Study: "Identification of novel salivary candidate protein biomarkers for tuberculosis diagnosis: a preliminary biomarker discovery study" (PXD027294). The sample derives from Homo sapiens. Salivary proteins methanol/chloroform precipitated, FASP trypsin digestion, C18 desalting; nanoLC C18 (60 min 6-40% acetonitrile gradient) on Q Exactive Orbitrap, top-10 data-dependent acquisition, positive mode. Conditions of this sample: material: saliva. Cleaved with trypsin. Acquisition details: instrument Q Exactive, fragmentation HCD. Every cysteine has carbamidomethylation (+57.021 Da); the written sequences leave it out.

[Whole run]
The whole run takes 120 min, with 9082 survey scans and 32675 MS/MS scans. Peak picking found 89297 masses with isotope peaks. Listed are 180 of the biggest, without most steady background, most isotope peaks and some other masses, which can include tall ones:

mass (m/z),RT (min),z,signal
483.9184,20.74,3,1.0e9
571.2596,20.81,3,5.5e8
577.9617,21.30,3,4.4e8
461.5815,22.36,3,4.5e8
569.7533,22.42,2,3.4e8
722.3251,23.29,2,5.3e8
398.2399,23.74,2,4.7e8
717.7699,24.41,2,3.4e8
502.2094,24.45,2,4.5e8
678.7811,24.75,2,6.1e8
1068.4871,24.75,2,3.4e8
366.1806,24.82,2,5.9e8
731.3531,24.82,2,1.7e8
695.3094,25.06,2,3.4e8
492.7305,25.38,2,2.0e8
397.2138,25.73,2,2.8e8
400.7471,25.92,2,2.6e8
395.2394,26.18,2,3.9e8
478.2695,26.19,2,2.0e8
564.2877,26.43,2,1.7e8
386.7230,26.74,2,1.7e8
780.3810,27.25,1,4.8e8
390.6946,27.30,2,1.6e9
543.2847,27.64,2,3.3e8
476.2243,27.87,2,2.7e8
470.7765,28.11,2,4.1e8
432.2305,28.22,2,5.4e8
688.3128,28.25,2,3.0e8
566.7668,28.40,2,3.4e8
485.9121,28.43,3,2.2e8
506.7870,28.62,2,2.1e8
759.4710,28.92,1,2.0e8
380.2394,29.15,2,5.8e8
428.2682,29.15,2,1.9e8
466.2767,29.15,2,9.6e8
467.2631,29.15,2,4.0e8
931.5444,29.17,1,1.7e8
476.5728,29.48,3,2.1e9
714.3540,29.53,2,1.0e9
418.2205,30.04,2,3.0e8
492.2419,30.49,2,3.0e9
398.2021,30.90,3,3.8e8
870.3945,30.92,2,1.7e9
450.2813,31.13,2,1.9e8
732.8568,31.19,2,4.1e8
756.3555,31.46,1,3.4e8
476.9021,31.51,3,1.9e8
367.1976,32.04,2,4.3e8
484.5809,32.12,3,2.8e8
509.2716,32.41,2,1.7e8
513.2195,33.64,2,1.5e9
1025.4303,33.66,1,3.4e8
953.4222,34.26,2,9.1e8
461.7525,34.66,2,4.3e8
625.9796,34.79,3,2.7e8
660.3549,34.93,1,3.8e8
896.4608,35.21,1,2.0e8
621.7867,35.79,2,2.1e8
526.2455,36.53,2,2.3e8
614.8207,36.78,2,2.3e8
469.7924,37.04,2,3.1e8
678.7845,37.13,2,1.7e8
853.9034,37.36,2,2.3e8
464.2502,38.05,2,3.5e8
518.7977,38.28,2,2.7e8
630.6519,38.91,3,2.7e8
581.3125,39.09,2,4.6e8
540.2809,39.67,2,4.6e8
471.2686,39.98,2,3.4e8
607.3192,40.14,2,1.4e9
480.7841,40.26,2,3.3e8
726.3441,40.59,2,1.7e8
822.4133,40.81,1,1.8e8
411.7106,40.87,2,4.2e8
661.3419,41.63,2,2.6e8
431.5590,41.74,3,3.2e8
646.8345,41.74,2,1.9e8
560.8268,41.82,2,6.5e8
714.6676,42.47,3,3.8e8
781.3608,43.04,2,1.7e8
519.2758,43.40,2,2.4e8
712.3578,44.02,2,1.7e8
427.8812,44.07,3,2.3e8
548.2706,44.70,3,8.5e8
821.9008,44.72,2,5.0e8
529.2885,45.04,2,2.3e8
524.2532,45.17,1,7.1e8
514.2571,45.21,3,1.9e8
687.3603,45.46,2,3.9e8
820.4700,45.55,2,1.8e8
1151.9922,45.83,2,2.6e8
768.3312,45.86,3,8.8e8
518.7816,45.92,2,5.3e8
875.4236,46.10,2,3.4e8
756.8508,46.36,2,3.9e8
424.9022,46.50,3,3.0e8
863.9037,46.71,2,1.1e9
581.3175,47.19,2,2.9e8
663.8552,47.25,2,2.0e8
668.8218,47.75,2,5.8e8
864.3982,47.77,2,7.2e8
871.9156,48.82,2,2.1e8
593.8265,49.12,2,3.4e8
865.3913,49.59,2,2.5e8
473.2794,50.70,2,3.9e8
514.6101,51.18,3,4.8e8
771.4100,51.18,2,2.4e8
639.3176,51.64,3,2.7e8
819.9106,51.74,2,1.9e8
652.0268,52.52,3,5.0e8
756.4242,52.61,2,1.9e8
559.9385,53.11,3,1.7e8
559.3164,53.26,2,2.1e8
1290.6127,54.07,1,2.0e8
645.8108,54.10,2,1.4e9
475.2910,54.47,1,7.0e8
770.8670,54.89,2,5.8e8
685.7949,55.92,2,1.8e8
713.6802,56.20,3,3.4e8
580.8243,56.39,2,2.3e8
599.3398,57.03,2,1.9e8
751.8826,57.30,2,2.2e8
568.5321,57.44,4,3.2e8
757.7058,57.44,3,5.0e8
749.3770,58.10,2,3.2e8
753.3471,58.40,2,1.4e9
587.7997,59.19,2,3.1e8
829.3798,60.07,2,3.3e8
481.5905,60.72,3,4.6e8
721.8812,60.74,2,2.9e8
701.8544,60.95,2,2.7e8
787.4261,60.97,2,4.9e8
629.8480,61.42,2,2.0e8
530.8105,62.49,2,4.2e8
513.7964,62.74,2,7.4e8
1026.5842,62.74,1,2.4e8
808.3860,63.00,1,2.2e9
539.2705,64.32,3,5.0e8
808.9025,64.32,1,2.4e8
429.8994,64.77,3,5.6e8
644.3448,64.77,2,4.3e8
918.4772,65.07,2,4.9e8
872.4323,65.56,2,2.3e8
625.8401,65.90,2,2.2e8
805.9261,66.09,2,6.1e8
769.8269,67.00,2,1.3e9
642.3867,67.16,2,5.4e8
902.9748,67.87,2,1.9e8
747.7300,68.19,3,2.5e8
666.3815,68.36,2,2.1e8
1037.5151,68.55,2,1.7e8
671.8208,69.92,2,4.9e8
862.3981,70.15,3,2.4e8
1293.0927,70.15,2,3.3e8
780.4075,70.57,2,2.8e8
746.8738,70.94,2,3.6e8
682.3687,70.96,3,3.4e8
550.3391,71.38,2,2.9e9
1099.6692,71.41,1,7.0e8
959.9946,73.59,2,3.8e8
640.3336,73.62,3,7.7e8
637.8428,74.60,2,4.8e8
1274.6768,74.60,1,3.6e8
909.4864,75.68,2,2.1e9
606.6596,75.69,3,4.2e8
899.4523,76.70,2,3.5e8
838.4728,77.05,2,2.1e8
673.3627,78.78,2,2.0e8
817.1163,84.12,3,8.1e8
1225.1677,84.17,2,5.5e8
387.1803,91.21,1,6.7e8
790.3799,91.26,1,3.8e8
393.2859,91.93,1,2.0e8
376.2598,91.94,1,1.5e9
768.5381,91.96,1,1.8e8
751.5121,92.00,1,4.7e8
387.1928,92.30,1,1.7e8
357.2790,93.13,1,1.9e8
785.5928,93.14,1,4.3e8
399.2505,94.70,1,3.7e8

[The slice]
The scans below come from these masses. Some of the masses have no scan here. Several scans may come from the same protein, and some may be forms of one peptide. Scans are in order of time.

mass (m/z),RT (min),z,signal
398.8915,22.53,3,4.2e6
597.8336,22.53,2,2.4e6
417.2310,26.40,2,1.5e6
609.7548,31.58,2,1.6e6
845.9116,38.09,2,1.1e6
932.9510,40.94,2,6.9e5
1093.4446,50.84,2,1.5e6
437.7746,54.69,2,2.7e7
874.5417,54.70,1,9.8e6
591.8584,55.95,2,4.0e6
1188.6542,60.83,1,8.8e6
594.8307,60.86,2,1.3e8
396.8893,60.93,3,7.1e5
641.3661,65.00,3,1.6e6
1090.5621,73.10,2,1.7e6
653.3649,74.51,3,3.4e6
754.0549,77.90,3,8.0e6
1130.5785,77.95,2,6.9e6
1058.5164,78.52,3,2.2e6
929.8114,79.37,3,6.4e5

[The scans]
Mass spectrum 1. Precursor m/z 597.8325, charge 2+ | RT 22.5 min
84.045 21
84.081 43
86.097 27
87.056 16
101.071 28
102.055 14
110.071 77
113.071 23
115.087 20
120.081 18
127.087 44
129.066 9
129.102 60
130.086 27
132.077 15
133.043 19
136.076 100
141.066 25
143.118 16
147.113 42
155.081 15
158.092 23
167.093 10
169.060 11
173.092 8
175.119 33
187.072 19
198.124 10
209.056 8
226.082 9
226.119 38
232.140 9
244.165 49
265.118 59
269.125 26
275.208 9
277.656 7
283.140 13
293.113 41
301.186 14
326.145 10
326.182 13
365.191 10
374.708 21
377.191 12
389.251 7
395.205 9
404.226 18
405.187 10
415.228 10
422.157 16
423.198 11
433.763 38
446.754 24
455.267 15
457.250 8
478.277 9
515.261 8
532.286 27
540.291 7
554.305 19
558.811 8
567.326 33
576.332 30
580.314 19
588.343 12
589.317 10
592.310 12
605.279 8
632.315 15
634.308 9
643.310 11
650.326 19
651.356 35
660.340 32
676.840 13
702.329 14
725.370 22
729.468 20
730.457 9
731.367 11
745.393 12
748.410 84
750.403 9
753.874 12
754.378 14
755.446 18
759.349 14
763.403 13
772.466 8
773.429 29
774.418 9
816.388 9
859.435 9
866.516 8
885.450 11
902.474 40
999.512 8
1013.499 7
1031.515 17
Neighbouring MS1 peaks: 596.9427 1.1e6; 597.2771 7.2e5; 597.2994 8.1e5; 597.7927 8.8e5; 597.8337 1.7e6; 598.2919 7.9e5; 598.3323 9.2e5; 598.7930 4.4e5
First choice: EGVHGGLINK[Carbamyl]K
Chance of being right: 0.90
Protein: Profilin-1 (PFN1, P07737)
Identified fragments: 84.045 = immonium E-H2O; 84.081 = immonium K-NH3; 86.097 = immonium L/I; 87.056 = immonium N; 102.055 = a1; 110.071 = immonium H; 129.102 = y1-H2O; 130.086 = y1-NH3; 147.113 = y1; 169.060 = b2-H2O; 187.072 = b2; 269.125 = b6++; 301.186 = y2-NH3; 365.191 = internal HGGL; 395.205 = a4; 405.187 = b4-H2O; 415.228 = y3-NH3; 423.198 = b4; 446.754 = y8-NH3++; 455.267 = y8++; 589.317 = parent-NH3++; 632.315 = b7-H2O; 650.326 = b7; 745.393 = b8-H2O; 755.446 = y7-NH3; 763.403 = b8; 772.466 = y7; 859.435 = b9-H2O; 1031.515 = b10-NH3

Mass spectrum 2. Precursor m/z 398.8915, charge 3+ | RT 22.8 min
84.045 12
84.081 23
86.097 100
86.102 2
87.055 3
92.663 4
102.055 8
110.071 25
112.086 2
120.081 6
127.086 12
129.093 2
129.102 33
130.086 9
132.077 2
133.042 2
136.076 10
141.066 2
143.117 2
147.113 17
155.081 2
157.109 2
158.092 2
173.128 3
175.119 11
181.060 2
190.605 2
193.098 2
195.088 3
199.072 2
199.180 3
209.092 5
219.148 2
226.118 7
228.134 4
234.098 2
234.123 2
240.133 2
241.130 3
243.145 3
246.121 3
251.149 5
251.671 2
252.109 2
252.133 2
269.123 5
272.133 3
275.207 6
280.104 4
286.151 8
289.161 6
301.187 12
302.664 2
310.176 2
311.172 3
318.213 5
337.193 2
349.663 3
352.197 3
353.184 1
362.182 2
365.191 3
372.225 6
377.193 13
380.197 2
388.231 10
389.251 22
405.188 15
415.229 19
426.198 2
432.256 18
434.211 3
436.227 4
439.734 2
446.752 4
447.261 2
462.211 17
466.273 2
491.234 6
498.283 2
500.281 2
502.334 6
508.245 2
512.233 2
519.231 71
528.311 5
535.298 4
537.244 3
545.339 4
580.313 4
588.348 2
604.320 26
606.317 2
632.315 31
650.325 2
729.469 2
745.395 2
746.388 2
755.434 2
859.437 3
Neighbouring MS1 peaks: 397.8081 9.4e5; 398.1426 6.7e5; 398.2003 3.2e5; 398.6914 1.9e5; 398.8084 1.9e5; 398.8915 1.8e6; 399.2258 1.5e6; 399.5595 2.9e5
Same neutral mass as scan 1, in a different charge state and at about the same time. Recurring here: scan 1's b6++, b7 and y1.
First choice: EGVHGGLINK[Carbamyl]K
Chance of being right: 0.90
Protein: Profilin-1 (PFN1, P07737)
Identified fragments: 84.045 = immonium E-H2O; 84.081 = immonium K-NH3; 86.097 = immonium L/I; 87.055 = immonium N; 102.055 = a1; 110.071 = immonium H; 129.102 = y1-H2O; 130.086 = y1-NH3; 147.113 = y1; 195.088 = internal HG; 228.134 = internal IN; 252.109 = internal HGG; 269.123 = b6++; 286.151 = internal NK[Carbamyl]; 301.187 = y2-NH3; 318.213 = y2; 365.191 = internal HGGL; 405.188 = b4-H2O; 415.229 = y3-NH3; 432.256 = y3; 446.752 = y8-NH3++; 462.211 = b5-H2O; 519.231 = b6-H2O; 528.311 = y4-NH3; 537.244 = b6; 545.339 = y4; 632.315 = b7-H2O; 650.325 = b7; 745.395 = b8-H2O; 755.434 = y7-NH3; 859.437 = b9-H2O

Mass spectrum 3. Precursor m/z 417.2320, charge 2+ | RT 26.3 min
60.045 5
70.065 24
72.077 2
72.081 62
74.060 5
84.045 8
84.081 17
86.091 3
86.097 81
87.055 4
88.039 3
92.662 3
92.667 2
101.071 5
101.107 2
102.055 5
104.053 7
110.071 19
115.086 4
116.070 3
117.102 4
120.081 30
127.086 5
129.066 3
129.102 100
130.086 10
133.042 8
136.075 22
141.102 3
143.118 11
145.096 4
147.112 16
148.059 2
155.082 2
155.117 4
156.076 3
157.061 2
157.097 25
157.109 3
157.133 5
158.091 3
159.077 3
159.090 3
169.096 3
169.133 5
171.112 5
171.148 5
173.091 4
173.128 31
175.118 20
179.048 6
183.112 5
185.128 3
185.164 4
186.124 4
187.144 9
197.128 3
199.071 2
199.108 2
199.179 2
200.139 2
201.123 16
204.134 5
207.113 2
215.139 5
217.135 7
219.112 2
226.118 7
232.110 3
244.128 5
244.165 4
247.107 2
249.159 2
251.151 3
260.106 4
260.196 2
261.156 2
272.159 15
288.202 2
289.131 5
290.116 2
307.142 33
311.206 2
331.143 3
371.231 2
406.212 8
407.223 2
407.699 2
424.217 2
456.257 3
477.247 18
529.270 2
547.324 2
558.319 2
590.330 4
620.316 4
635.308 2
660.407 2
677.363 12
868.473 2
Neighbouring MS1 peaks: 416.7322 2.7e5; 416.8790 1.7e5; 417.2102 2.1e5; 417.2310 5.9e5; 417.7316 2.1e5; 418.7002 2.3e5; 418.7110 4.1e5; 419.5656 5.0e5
First choice: GVSLAVCK
Chance of being right: 0.99
Protein: Alpha-enolase (ENO1, P06733) (or a close relative)
Identified fragments: 60.045 = immonium S; 72.081 = immonium V; 84.081 = immonium K-NH3; 86.097 = immonium L/I; 101.107 = immonium K; 129.102 = a2; 130.086 = y1-NH3; 133.042 = immonium C(cam); 143.118 = internal AV-CO; 147.112 = y1; 157.097 = b2; 157.133 = internal LA-CO; 171.112 = internal AV; 173.128 = internal SL-CO; 183.112 = internal SL-H2O; 185.128 = internal LA; 201.123 = internal SL; 226.118 = b3-H2O; 232.110 = internal VC-CO; 244.128 = b3; 260.106 = internal VC; 272.159 = internal SLA; 289.131 = y2-H2O; 290.116 = y2-NH3; 307.142 = y2; 331.143 = internal AVC; 406.212 = y3; 477.247 = y4; 590.330 = y5; 677.363 = y6

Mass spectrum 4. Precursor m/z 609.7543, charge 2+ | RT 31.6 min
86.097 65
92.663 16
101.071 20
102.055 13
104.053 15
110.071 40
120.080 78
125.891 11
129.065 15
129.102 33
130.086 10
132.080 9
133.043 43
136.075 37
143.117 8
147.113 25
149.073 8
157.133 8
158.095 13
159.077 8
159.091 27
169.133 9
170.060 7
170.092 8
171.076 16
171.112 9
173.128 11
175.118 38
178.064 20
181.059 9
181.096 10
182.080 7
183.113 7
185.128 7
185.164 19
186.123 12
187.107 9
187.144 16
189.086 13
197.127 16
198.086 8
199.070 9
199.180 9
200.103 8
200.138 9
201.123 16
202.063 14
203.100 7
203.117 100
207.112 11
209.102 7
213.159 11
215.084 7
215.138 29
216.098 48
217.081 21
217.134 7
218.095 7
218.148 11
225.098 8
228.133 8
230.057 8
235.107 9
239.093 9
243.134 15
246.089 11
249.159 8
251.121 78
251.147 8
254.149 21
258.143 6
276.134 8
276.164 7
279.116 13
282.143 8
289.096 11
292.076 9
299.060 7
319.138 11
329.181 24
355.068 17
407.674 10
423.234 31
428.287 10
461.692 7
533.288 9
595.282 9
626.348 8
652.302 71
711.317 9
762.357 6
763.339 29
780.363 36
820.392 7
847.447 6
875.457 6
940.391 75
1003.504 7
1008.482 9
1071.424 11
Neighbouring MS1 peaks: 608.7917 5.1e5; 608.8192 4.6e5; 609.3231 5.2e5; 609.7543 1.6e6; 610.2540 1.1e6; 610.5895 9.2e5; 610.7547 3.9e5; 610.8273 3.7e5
First choice: FMCQGGDFTR
Chance of being right: 0.99
Protein: Peptidyl-prolyl cis-trans isomerase A (PPIA, P62937) (or a close relative)
Identified fragments: 101.071 = immonium Q; 104.053 = immonium M; 120.080 = immonium F; 133.043 = immonium C(cam); 175.118 = y1; 251.121 = a2; 276.164 = y2; 279.116 = b2; 423.234 = y3; 461.692 = y8-H2O++; 595.282 = y5; 652.302 = y6; 762.357 = y7-H2O; 763.339 = y7-NH3; 780.363 = y7; 940.391 = y8; 1071.424 = y9

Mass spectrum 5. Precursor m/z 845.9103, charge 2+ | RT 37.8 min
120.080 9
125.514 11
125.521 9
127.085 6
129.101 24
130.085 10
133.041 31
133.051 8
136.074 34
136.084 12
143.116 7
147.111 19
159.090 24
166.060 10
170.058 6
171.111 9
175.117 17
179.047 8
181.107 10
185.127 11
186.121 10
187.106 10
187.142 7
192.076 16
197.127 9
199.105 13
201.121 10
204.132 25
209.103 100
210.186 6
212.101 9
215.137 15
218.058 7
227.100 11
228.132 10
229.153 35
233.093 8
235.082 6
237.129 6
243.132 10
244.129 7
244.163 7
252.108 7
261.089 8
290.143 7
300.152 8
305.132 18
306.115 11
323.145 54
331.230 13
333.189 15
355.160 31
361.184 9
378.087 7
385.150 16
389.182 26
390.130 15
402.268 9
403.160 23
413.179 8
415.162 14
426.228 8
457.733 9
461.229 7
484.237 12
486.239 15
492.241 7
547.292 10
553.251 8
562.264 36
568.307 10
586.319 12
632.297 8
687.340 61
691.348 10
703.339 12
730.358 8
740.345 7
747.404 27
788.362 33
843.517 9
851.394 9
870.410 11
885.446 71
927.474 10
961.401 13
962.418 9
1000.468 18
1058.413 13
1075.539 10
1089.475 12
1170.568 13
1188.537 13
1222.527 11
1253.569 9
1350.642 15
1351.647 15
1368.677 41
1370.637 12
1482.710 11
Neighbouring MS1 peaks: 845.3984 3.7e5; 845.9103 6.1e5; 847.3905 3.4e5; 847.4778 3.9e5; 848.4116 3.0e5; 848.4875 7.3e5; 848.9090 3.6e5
First choice: AHNPTGIDPTPEQWK
Chance of being right: 0.99
Protein: Aspartate aminotransferase, cytoplasmic (GOT1, P17174)
Identified fragments: 129.101 = y1-H2O; 130.085 = y1-NH3; 147.111 = y1; 159.090 = immonium W; 181.107 = a2; 209.103 = b2; 305.132 = b3-H2O; 306.115 = b3-NH3; 323.145 = b3; 333.189 = y2; 355.160 = internal PEQ; 484.237 = internal PTGID; 687.340 = y5; 691.348 = b7; 788.362 = b8-H2O; 885.446 = y7; 1000.468 = y8; 1170.568 = y10; 1350.642 = y12-H2O; 1351.647 = y12-NH3; 1368.677 = y12; 1482.710 = y13

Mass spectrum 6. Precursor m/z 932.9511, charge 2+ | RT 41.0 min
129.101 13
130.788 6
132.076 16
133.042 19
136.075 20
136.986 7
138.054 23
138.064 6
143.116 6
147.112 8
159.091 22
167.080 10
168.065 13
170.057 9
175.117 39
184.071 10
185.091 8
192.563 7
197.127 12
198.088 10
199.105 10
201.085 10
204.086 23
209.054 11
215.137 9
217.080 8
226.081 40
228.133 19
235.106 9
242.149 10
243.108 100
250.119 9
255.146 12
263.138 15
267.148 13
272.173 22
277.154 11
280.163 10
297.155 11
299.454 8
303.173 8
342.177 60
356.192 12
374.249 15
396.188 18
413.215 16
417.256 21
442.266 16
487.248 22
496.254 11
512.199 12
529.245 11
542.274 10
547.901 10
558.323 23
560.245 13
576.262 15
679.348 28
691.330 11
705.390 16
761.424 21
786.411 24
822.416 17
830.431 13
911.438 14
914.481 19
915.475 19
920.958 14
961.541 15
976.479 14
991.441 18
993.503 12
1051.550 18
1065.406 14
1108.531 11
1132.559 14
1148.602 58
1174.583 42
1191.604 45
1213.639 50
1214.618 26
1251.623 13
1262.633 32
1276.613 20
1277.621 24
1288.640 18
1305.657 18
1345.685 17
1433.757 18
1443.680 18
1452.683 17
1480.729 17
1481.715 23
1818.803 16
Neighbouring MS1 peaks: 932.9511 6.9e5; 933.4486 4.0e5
First choice: NQVAM[Oxidation]NPTNTVFDAK[Carbamyl]R
Chance of being right: 0.90
Protein: Heat shock cognate 71 kDa protein (HSPA8, P11142)
Identified fragments: 175.117 = y1; 226.081 = b2-NH3; 243.108 = b2; 342.177 = b3; 396.188 = b4-NH3; 413.215 = b4; 417.256 = y3; 560.245 = b5; 679.348 = y5; 976.479 = y8-NH3; 993.503 = y8; 1174.583 = y10-NH3; 1191.604 = y10; 1288.640 = y11-NH3; 1305.657 = y11; 1452.683 = y12

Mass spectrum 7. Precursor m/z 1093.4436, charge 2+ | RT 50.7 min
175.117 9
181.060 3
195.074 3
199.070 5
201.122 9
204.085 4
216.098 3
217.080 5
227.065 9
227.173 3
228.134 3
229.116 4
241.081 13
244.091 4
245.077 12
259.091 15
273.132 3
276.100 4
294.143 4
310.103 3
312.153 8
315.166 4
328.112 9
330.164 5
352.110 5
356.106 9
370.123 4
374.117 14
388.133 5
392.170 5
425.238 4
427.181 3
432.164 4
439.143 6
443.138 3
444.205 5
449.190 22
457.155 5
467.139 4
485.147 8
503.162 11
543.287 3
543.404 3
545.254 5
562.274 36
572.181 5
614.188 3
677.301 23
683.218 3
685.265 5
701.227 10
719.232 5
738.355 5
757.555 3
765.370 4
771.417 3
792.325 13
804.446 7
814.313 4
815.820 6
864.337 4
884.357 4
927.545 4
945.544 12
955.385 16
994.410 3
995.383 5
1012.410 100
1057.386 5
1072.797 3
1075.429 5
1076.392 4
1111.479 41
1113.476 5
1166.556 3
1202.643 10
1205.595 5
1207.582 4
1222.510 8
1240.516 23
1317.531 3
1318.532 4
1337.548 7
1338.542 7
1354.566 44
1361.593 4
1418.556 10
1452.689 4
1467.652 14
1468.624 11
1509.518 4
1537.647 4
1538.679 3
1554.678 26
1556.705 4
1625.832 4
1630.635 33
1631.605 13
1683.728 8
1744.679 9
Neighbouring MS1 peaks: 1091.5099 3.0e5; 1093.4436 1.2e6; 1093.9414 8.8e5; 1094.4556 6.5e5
First choice: EDEEESLNEVGYDDIGGCR
Chance of being right: 0.99
Protein: Transitional endoplasmic reticulum ATPase (VCP, P55072)
Identified fragments: 175.117 = y1; 201.122 = internal SL; 216.098 = internal NE-CO; 217.080 = a2; 227.065 = b2-H2O; 228.134 = internal LN; 229.116 = internal EV; 241.081 = internal EE-H2O; 244.091 = internal NE; 245.077 = b2; 259.091 = internal EE; 312.153 = internal ESL-H2O; 315.166 = internal SLN; 330.164 = internal ESL; 356.106 = b3-H2O; 370.123 = internal EEE-H2O; 374.117 = b3; 388.133 = internal EEE; 392.170 = y3; 432.164 = y4-NH3; 444.205 = internal ESLN; 449.190 = y4; 485.147 = b4-H2O; 503.162 = b4; 545.254 = y5-NH3; 562.274 = y5; 614.188 = b5-H2O; 677.301 = y6; 701.227 = b6-H2O; 719.232 = b6; 792.325 = y7; 814.313 = b7-H2O; 955.385 = y8; 994.410 = y9-H2O; 995.383 = y9-NH3; 1012.410 = y9; 1057.386 = b9-H2O; 1111.479 = y10; 1222.510 = y11-H2O; 1240.516 = y11; 1337.548 = y12-NH3; 1338.542 = y12-NH3 iso1; 1354.566 = y12; 1467.652 = y13; 1537.647 = y14-NH3; 1554.678 = y14; 1683.728 = y15

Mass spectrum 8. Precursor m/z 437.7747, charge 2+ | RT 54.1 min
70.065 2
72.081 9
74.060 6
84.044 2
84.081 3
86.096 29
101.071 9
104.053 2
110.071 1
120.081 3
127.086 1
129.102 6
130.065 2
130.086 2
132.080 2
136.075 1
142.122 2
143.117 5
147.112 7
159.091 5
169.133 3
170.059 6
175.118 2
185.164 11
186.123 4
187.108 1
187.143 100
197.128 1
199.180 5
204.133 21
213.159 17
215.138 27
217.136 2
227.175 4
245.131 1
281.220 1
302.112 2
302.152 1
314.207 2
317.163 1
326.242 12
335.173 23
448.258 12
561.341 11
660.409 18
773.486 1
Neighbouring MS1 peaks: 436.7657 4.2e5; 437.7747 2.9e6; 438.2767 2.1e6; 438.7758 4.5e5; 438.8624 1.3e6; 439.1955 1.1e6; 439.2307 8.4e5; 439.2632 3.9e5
First choice: TLVLLMGK
Chance of being right: 0.99
Protein: Profilin-1 (PFN1, P07737)
Identified fragments: 72.081 = immonium V; 74.060 = a1; 84.081 = immonium K-NH3; 86.096 = immonium L/I; 104.053 = immonium M; 129.102 = y1-H2O; 130.086 = y1-NH3; 147.112 = y1; 185.164 = internal LV-CO; 186.123 = y2-H2O; 187.108 = y2-NH3; 187.143 = a2; 197.128 = b2-H2O; 199.180 = internal LL-CO; 204.133 = y2; 213.159 = internal LV; 215.138 = b2; 217.136 = internal LM-CO; 227.175 = internal LL; 245.131 = internal LM; 302.152 = internal LMG; 314.207 = b3; 317.163 = y3-H2O; 326.242 = internal LVL; 335.173 = y3; 448.258 = y4; 561.341 = y5; 660.409 = y6; 773.486 = y7

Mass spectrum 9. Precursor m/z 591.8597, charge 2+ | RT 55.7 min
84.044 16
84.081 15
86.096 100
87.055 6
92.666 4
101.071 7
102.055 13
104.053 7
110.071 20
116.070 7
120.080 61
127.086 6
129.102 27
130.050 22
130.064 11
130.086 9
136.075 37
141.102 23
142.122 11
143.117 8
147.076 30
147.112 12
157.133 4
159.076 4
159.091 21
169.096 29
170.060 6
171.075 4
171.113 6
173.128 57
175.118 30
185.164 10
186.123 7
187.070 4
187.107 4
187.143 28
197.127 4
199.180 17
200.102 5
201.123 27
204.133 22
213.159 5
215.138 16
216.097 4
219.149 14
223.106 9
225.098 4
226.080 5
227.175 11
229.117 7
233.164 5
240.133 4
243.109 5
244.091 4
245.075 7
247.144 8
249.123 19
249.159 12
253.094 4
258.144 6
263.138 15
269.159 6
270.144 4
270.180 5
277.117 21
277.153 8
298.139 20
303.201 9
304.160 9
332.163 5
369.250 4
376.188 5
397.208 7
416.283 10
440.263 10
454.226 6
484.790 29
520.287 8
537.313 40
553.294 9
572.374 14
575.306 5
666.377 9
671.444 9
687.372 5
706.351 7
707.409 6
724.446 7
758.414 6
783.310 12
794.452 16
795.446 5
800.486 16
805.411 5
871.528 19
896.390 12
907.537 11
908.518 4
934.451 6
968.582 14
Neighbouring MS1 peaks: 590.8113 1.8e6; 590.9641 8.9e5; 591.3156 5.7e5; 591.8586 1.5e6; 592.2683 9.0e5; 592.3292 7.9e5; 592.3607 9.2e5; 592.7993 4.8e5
First choice: ITPAEVGVLVGK
Chance of being right: 0.99
Protein: Profilin-1 (PFN1, P07737)
Identified fragments: 84.044 = immonium E-H2O; 84.081 = immonium K-NH3; 86.096 = immonium L/I; 102.055 = immonium E; 129.102 = y1-H2O; 130.086 = y1-NH3; 147.112 = y1; 186.123 = y2-H2O; 187.107 = y2-NH3; 187.143 = a2; 197.127 = b2-H2O; 204.133 = y2; 215.138 = b2; 270.144 = internal TPA; 270.180 = internal GVL; 298.139 = internal PAE; 303.201 = y3; 369.250 = internal VGVL; 397.208 = internal PAEV; 416.283 = y4; 454.226 = internal PAEVG; 484.790 = y10++; 553.294 = internal PAEVGV; 572.374 = y6; 671.444 = y7; 800.486 = y8; 871.528 = y9; 968.582 = y10

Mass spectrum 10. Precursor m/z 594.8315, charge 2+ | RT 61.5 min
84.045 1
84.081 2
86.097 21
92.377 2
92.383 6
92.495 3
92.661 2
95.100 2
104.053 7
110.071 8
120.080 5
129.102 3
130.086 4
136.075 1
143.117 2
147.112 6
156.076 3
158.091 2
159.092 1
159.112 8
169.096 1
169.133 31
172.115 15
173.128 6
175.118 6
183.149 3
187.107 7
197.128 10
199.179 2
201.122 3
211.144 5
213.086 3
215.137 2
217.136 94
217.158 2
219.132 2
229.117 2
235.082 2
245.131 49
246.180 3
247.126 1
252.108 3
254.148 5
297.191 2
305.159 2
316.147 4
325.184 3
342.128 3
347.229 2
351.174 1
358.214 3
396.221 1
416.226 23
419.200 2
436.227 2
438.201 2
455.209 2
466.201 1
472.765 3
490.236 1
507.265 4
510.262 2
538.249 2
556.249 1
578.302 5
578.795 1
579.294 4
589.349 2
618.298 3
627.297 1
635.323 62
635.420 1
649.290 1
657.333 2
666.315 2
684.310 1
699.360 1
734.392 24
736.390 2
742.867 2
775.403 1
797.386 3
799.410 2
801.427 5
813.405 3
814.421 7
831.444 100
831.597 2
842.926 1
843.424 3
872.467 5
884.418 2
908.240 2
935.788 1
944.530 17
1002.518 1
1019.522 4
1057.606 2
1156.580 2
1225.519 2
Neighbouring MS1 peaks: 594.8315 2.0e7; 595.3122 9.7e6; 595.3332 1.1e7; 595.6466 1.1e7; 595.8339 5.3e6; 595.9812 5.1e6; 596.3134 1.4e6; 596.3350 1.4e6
First choice: MILPVGAANFR
Chance of being right: 0.99
Protein: Alpha-enolase (ENO1, P06733)
Identified fragments: 86.097 = immonium L/I; 104.053 = immonium M; 120.080 = immonium F; 158.091 = y1-NH3; 169.133 = internal PV-CO; 175.118 = y1; 183.149 = internal LP-CO; 197.128 = internal PV; 211.144 = internal LP; 217.136 = a2; 245.131 = b2; 254.148 = internal PVG; 305.159 = y2-NH3; 325.184 = internal PVGA; 358.214 = b3; 396.221 = internal PVGAA; 416.226 = y8++; 419.200 = y3-NH3; 436.227 = y3; 472.765 = y9++; 490.236 = y4-NH3; 507.265 = y4; 510.262 = internal PVGAAN; 578.302 = y5; 618.298 = y6-NH3; 635.323 = y6; 734.392 = y7; 814.421 = y8-NH3; 831.444 = y8; 944.530 = y9; 1057.606 = y10

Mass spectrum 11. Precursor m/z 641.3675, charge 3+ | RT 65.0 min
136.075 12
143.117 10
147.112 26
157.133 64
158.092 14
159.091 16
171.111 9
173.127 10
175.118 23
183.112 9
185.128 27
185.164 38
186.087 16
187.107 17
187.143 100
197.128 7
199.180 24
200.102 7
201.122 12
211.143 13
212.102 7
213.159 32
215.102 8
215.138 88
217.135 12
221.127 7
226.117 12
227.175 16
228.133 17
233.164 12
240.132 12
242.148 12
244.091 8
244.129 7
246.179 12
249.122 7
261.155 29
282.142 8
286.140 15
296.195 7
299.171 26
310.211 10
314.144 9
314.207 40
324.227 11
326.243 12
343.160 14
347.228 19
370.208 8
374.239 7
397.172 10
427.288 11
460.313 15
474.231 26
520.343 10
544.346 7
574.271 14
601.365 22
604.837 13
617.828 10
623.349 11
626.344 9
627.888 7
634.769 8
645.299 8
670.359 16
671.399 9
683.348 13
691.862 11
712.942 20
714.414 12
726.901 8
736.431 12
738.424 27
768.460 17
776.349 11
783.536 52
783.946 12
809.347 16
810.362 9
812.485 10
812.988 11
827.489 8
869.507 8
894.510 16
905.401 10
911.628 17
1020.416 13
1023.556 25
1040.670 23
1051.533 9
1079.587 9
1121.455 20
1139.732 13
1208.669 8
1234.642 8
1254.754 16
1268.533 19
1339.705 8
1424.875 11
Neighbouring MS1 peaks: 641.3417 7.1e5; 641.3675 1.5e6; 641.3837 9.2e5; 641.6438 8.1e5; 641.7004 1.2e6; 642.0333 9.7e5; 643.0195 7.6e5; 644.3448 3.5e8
First choice: unknown

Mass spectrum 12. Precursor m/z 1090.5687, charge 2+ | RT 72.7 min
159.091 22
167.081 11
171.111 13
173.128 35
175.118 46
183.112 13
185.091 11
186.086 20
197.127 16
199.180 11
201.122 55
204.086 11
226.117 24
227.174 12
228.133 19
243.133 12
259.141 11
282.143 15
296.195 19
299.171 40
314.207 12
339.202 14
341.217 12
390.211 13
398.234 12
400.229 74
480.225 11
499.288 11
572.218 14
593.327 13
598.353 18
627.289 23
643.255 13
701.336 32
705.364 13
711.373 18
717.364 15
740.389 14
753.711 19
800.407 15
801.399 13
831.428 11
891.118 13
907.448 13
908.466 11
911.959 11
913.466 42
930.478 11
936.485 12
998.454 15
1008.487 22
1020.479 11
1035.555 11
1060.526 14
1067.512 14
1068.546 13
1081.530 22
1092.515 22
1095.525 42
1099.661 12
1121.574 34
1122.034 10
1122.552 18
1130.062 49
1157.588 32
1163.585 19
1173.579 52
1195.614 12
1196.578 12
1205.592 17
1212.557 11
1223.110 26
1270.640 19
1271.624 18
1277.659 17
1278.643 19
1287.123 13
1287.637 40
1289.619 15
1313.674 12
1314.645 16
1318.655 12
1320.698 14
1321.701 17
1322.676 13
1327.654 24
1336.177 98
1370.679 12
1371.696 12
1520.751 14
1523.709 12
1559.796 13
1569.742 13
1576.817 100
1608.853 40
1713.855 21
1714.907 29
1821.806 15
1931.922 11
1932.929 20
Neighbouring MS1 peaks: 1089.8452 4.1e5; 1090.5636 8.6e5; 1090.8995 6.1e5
First choice: VTEELPQLINANFPVDPQR
Chance of being right: 0.50
Protein: S-formylglutathione hydrolase (ESD, P10768), if the peptide is right
Identified fragments: 173.128 = a2; 175.118 = y1; 183.112 = b2-H2O; 201.122 = b2; 400.229 = y3; 711.373 = y6; 1157.588 = y10; 1270.640 = y11; 1322.676 = b12; 1608.853 = y14

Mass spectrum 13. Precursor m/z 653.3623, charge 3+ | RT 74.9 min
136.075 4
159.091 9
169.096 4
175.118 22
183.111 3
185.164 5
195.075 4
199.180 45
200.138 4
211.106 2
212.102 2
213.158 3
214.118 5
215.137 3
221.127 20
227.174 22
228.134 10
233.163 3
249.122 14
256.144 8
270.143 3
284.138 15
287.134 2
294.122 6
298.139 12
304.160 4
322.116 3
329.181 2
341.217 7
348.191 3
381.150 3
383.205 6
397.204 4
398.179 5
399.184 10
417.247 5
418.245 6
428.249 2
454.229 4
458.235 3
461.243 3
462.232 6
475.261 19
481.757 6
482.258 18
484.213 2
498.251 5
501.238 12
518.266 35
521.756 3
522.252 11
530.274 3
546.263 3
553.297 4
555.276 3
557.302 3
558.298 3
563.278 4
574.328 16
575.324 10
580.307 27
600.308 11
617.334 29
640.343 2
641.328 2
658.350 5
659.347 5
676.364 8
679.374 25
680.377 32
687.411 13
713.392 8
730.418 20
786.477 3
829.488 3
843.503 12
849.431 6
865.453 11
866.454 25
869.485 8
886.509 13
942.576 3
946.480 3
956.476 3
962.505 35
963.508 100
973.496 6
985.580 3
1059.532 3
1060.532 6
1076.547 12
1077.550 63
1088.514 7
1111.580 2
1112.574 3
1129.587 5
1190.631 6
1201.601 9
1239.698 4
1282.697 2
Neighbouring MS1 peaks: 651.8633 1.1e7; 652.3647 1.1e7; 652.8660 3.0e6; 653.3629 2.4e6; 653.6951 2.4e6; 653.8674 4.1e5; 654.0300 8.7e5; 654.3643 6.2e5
First choice: TFVNITPAEVGVLVGK[Carbamyl]DR
Chance of being right: 0.90
Protein: Profilin-1 (PFN1, P07737)
Identified fragments: 175.118 = y1; 221.127 = a2; 249.122 = b2; 270.143 = internal TPA; 298.139 = internal PAE; 329.181 = internal NIT; 348.191 = b3; 397.204 = internal PAEV; 399.184 = internal TPAE; 428.249 = internal VNIT; 454.229 = internal PAEVG; 461.243 = y3; 462.232 = b4; 501.238 = y4-NH3; 518.266 = y4; 553.297 = internal PAEVGV; 557.302 = b5-H2O; 600.308 = y5-NH3; 617.334 = y5; 658.350 = b6-H2O; 676.364 = b6; 713.392 = y6-NH3; 730.418 = y6; 829.488 = y7; 869.485 = y8-NH3; 886.509 = y8; 956.476 = b9-NH3; 973.496 = b9; 985.580 = y9; 1111.580 = b11-H2O; 1129.587 = b11; 1282.697 = y12

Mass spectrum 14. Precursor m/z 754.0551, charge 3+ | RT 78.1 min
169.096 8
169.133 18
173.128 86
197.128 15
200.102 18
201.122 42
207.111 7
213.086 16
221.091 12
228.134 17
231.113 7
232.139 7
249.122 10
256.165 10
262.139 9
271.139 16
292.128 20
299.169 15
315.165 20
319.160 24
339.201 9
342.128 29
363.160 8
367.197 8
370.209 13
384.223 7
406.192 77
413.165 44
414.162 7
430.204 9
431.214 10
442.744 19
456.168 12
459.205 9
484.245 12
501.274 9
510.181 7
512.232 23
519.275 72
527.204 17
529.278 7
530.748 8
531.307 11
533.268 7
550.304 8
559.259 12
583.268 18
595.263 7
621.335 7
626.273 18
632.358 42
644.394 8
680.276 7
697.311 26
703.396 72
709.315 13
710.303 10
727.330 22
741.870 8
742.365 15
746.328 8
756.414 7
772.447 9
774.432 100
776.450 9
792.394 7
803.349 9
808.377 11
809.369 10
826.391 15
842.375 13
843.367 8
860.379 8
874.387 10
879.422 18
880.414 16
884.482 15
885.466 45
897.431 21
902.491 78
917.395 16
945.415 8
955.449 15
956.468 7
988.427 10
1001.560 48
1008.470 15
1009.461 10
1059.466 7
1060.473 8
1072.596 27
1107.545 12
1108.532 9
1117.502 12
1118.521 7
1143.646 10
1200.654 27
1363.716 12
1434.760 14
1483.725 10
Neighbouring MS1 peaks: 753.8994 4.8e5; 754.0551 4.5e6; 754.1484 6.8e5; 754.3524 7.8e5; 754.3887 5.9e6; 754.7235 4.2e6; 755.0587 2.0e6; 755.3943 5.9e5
First choice: SINPDEAVAYGAAVQAAILSGDK
Chance of being right: 0.99
Protein: Heat shock cognate 71 kDa protein (HSPA8, P11142)
Identified fragments: 173.128 = a2; 200.102 = internal QA; 201.122 = b2; 213.086 = internal PD; 221.091 = internal YG; 228.134 = internal IN; 256.165 = internal AAI; 262.139 = y2; 271.139 = internal QAA; 292.128 = internal AYG; 299.169 = internal AVQ; 315.165 = b3; 319.160 = y3; 342.128 = internal PDE; 370.209 = internal AAVQ; 384.223 = internal QAAI; 406.192 = y4; 413.165 = internal PDEA; 442.744 = y9-H2O++; 456.168 = internal NPDE; 512.232 = internal PDEAV; 519.275 = y5; 583.268 = internal PDEAVA; 632.358 = y6; 703.396 = y7; 709.315 = b7-H2O; 710.303 = b7-NH3; 727.330 = b7; 774.432 = y8; 808.377 = b8-H2O; 809.369 = b8-NH3; 826.391 = b8; 879.422 = b9-H2O; 884.482 = y9-H2O; 885.466 = y9-NH3; 897.431 = b9; 902.491 = y9; 1001.560 = y10; 1072.596 = y11; 1117.502 = b11; 1200.654 = y13; 1363.716 = y14; 1434.760 = y15

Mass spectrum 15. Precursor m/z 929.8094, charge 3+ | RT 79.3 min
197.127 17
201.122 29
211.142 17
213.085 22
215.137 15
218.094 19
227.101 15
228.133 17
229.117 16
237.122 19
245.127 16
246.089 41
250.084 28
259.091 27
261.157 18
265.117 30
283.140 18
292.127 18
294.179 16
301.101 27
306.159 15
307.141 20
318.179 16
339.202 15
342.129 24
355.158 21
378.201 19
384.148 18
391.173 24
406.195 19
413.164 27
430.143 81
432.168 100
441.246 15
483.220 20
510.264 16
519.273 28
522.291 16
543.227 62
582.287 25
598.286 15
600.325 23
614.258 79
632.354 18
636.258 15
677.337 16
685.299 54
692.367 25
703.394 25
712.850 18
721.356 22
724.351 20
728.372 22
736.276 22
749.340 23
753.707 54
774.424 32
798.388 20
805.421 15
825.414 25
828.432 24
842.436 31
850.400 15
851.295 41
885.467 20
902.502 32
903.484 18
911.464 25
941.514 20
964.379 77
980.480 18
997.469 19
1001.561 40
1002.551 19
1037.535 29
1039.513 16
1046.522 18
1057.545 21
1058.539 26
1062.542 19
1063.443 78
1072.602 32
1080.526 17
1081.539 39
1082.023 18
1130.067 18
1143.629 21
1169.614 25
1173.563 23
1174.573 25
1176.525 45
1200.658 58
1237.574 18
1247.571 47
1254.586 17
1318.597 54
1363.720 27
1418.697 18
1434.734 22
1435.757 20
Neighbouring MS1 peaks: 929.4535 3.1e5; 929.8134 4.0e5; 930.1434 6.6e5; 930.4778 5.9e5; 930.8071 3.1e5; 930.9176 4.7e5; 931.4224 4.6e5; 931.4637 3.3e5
Relative to scan 14, the neutral mass is about 527.26 Da heavier. The peaks in common include that scan's y7, y8, y9, y10, y11, y13, y14 and y15. Moved by the same mass: scan 14's b3 to 842.436 (b7 here), b7 to 1254.586 (b11 here).
First choice: ELNK[Carbamyl]SINPDEAVAYGAAVQAAILSGDK
Chance of being right: 0.70
Could also be: [Carbamyl]-ELNKSINPDEAVAYGAAVQAAILSGDK, 0.15
Same sequence; the site is what is uncertain.
Protein: Heat shock cognate 71 kDa protein (HSPA8, P11142)
Identified fragments for the first candidate: 215.137 = a2; 292.127 = internal AYG; 342.129 = internal PDE; 406.195 = y4; 413.164 = internal PDEA; 510.264 = b4-H2O; 519.273 = y5; 598.286 = b5-NH3; 632.354 = y6; 677.337 = b12++; 703.394 = y7; 712.850 = b13++; 774.424 = y8; 825.414 = b7-NH3; 842.436 = b7; 885.467 = y9-NH3; 902.502 = y9; 1001.561 = y10; 1072.602 = y11; 1143.629 = y12; 1200.658 = y13; 1237.574 = b11-NH3; 1254.586 = b11; 1363.720 = y14; 1434.734 = y15

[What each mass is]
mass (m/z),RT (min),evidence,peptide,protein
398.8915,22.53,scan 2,EGVHGGLINK[Carbamyl]K,PFN1
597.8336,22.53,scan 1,EGVHGGLINK[Carbamyl]K,PFN1
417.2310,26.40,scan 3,GVSLAVCK,ENO1 (or a close relative)
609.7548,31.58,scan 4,FMCQGGDFTR,PPIA (or a close relative)
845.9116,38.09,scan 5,AHNPTGIDPTPEQWK,GOT1
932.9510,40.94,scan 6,NQVAM[Oxidation]NPTNTVFDAK[Carbamyl]R,HSPA8
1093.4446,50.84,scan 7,EDEEESLNEVGYDDIGGCR,VCP
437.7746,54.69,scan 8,TLVLLMGK,PFN1
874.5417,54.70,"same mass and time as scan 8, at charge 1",TLVLLMGK,PFN1
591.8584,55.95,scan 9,ITPAEVGVLVGK,PFN1
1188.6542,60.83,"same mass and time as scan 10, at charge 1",MILPVGAANFR,ENO1
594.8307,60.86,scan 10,MILPVGAANFR,ENO1
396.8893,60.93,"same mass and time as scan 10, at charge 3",MILPVGAANFR,ENO1
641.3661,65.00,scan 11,unassigned,-
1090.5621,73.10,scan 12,VTEELPQLINANFPVDPQR (uncertain),"ESD, if the peptide is right"
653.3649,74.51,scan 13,TFVNITPAEVGVLVGK[Carbamyl]DR,PFN1
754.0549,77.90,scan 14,SINPDEAVAYGAAVQAAILSGDK,HSPA8
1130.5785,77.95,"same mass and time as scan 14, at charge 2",SINPDEAVAYGAAVQAAILSGDK,HSPA8
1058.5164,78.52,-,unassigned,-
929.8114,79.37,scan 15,ELNK[Carbamyl]SINPDEAVAYGAAVQAAILSGDK (site uncertain),HSPA8

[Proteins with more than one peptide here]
- Scans 1, 2, 8, 9 and 13: 4 peptides of Profilin-1 (PFN1, P07737). These scans cover residues 39-56 and 109-127 of its 140 residues.
- Scans 3 and 10: 2 peptides of Alpha-enolase (ENO1, P06733). These scans cover residues 113-120 and 169-179 of its 434 residues. 1 of the peptides could also come from a close relative.
- Scans 6, 14 and 15: 3 peptides of Heat shock cognate 71 kDa protein (HSPA8, P11142). These scans cover residues 57-72 and 358-384 of its 646 residues.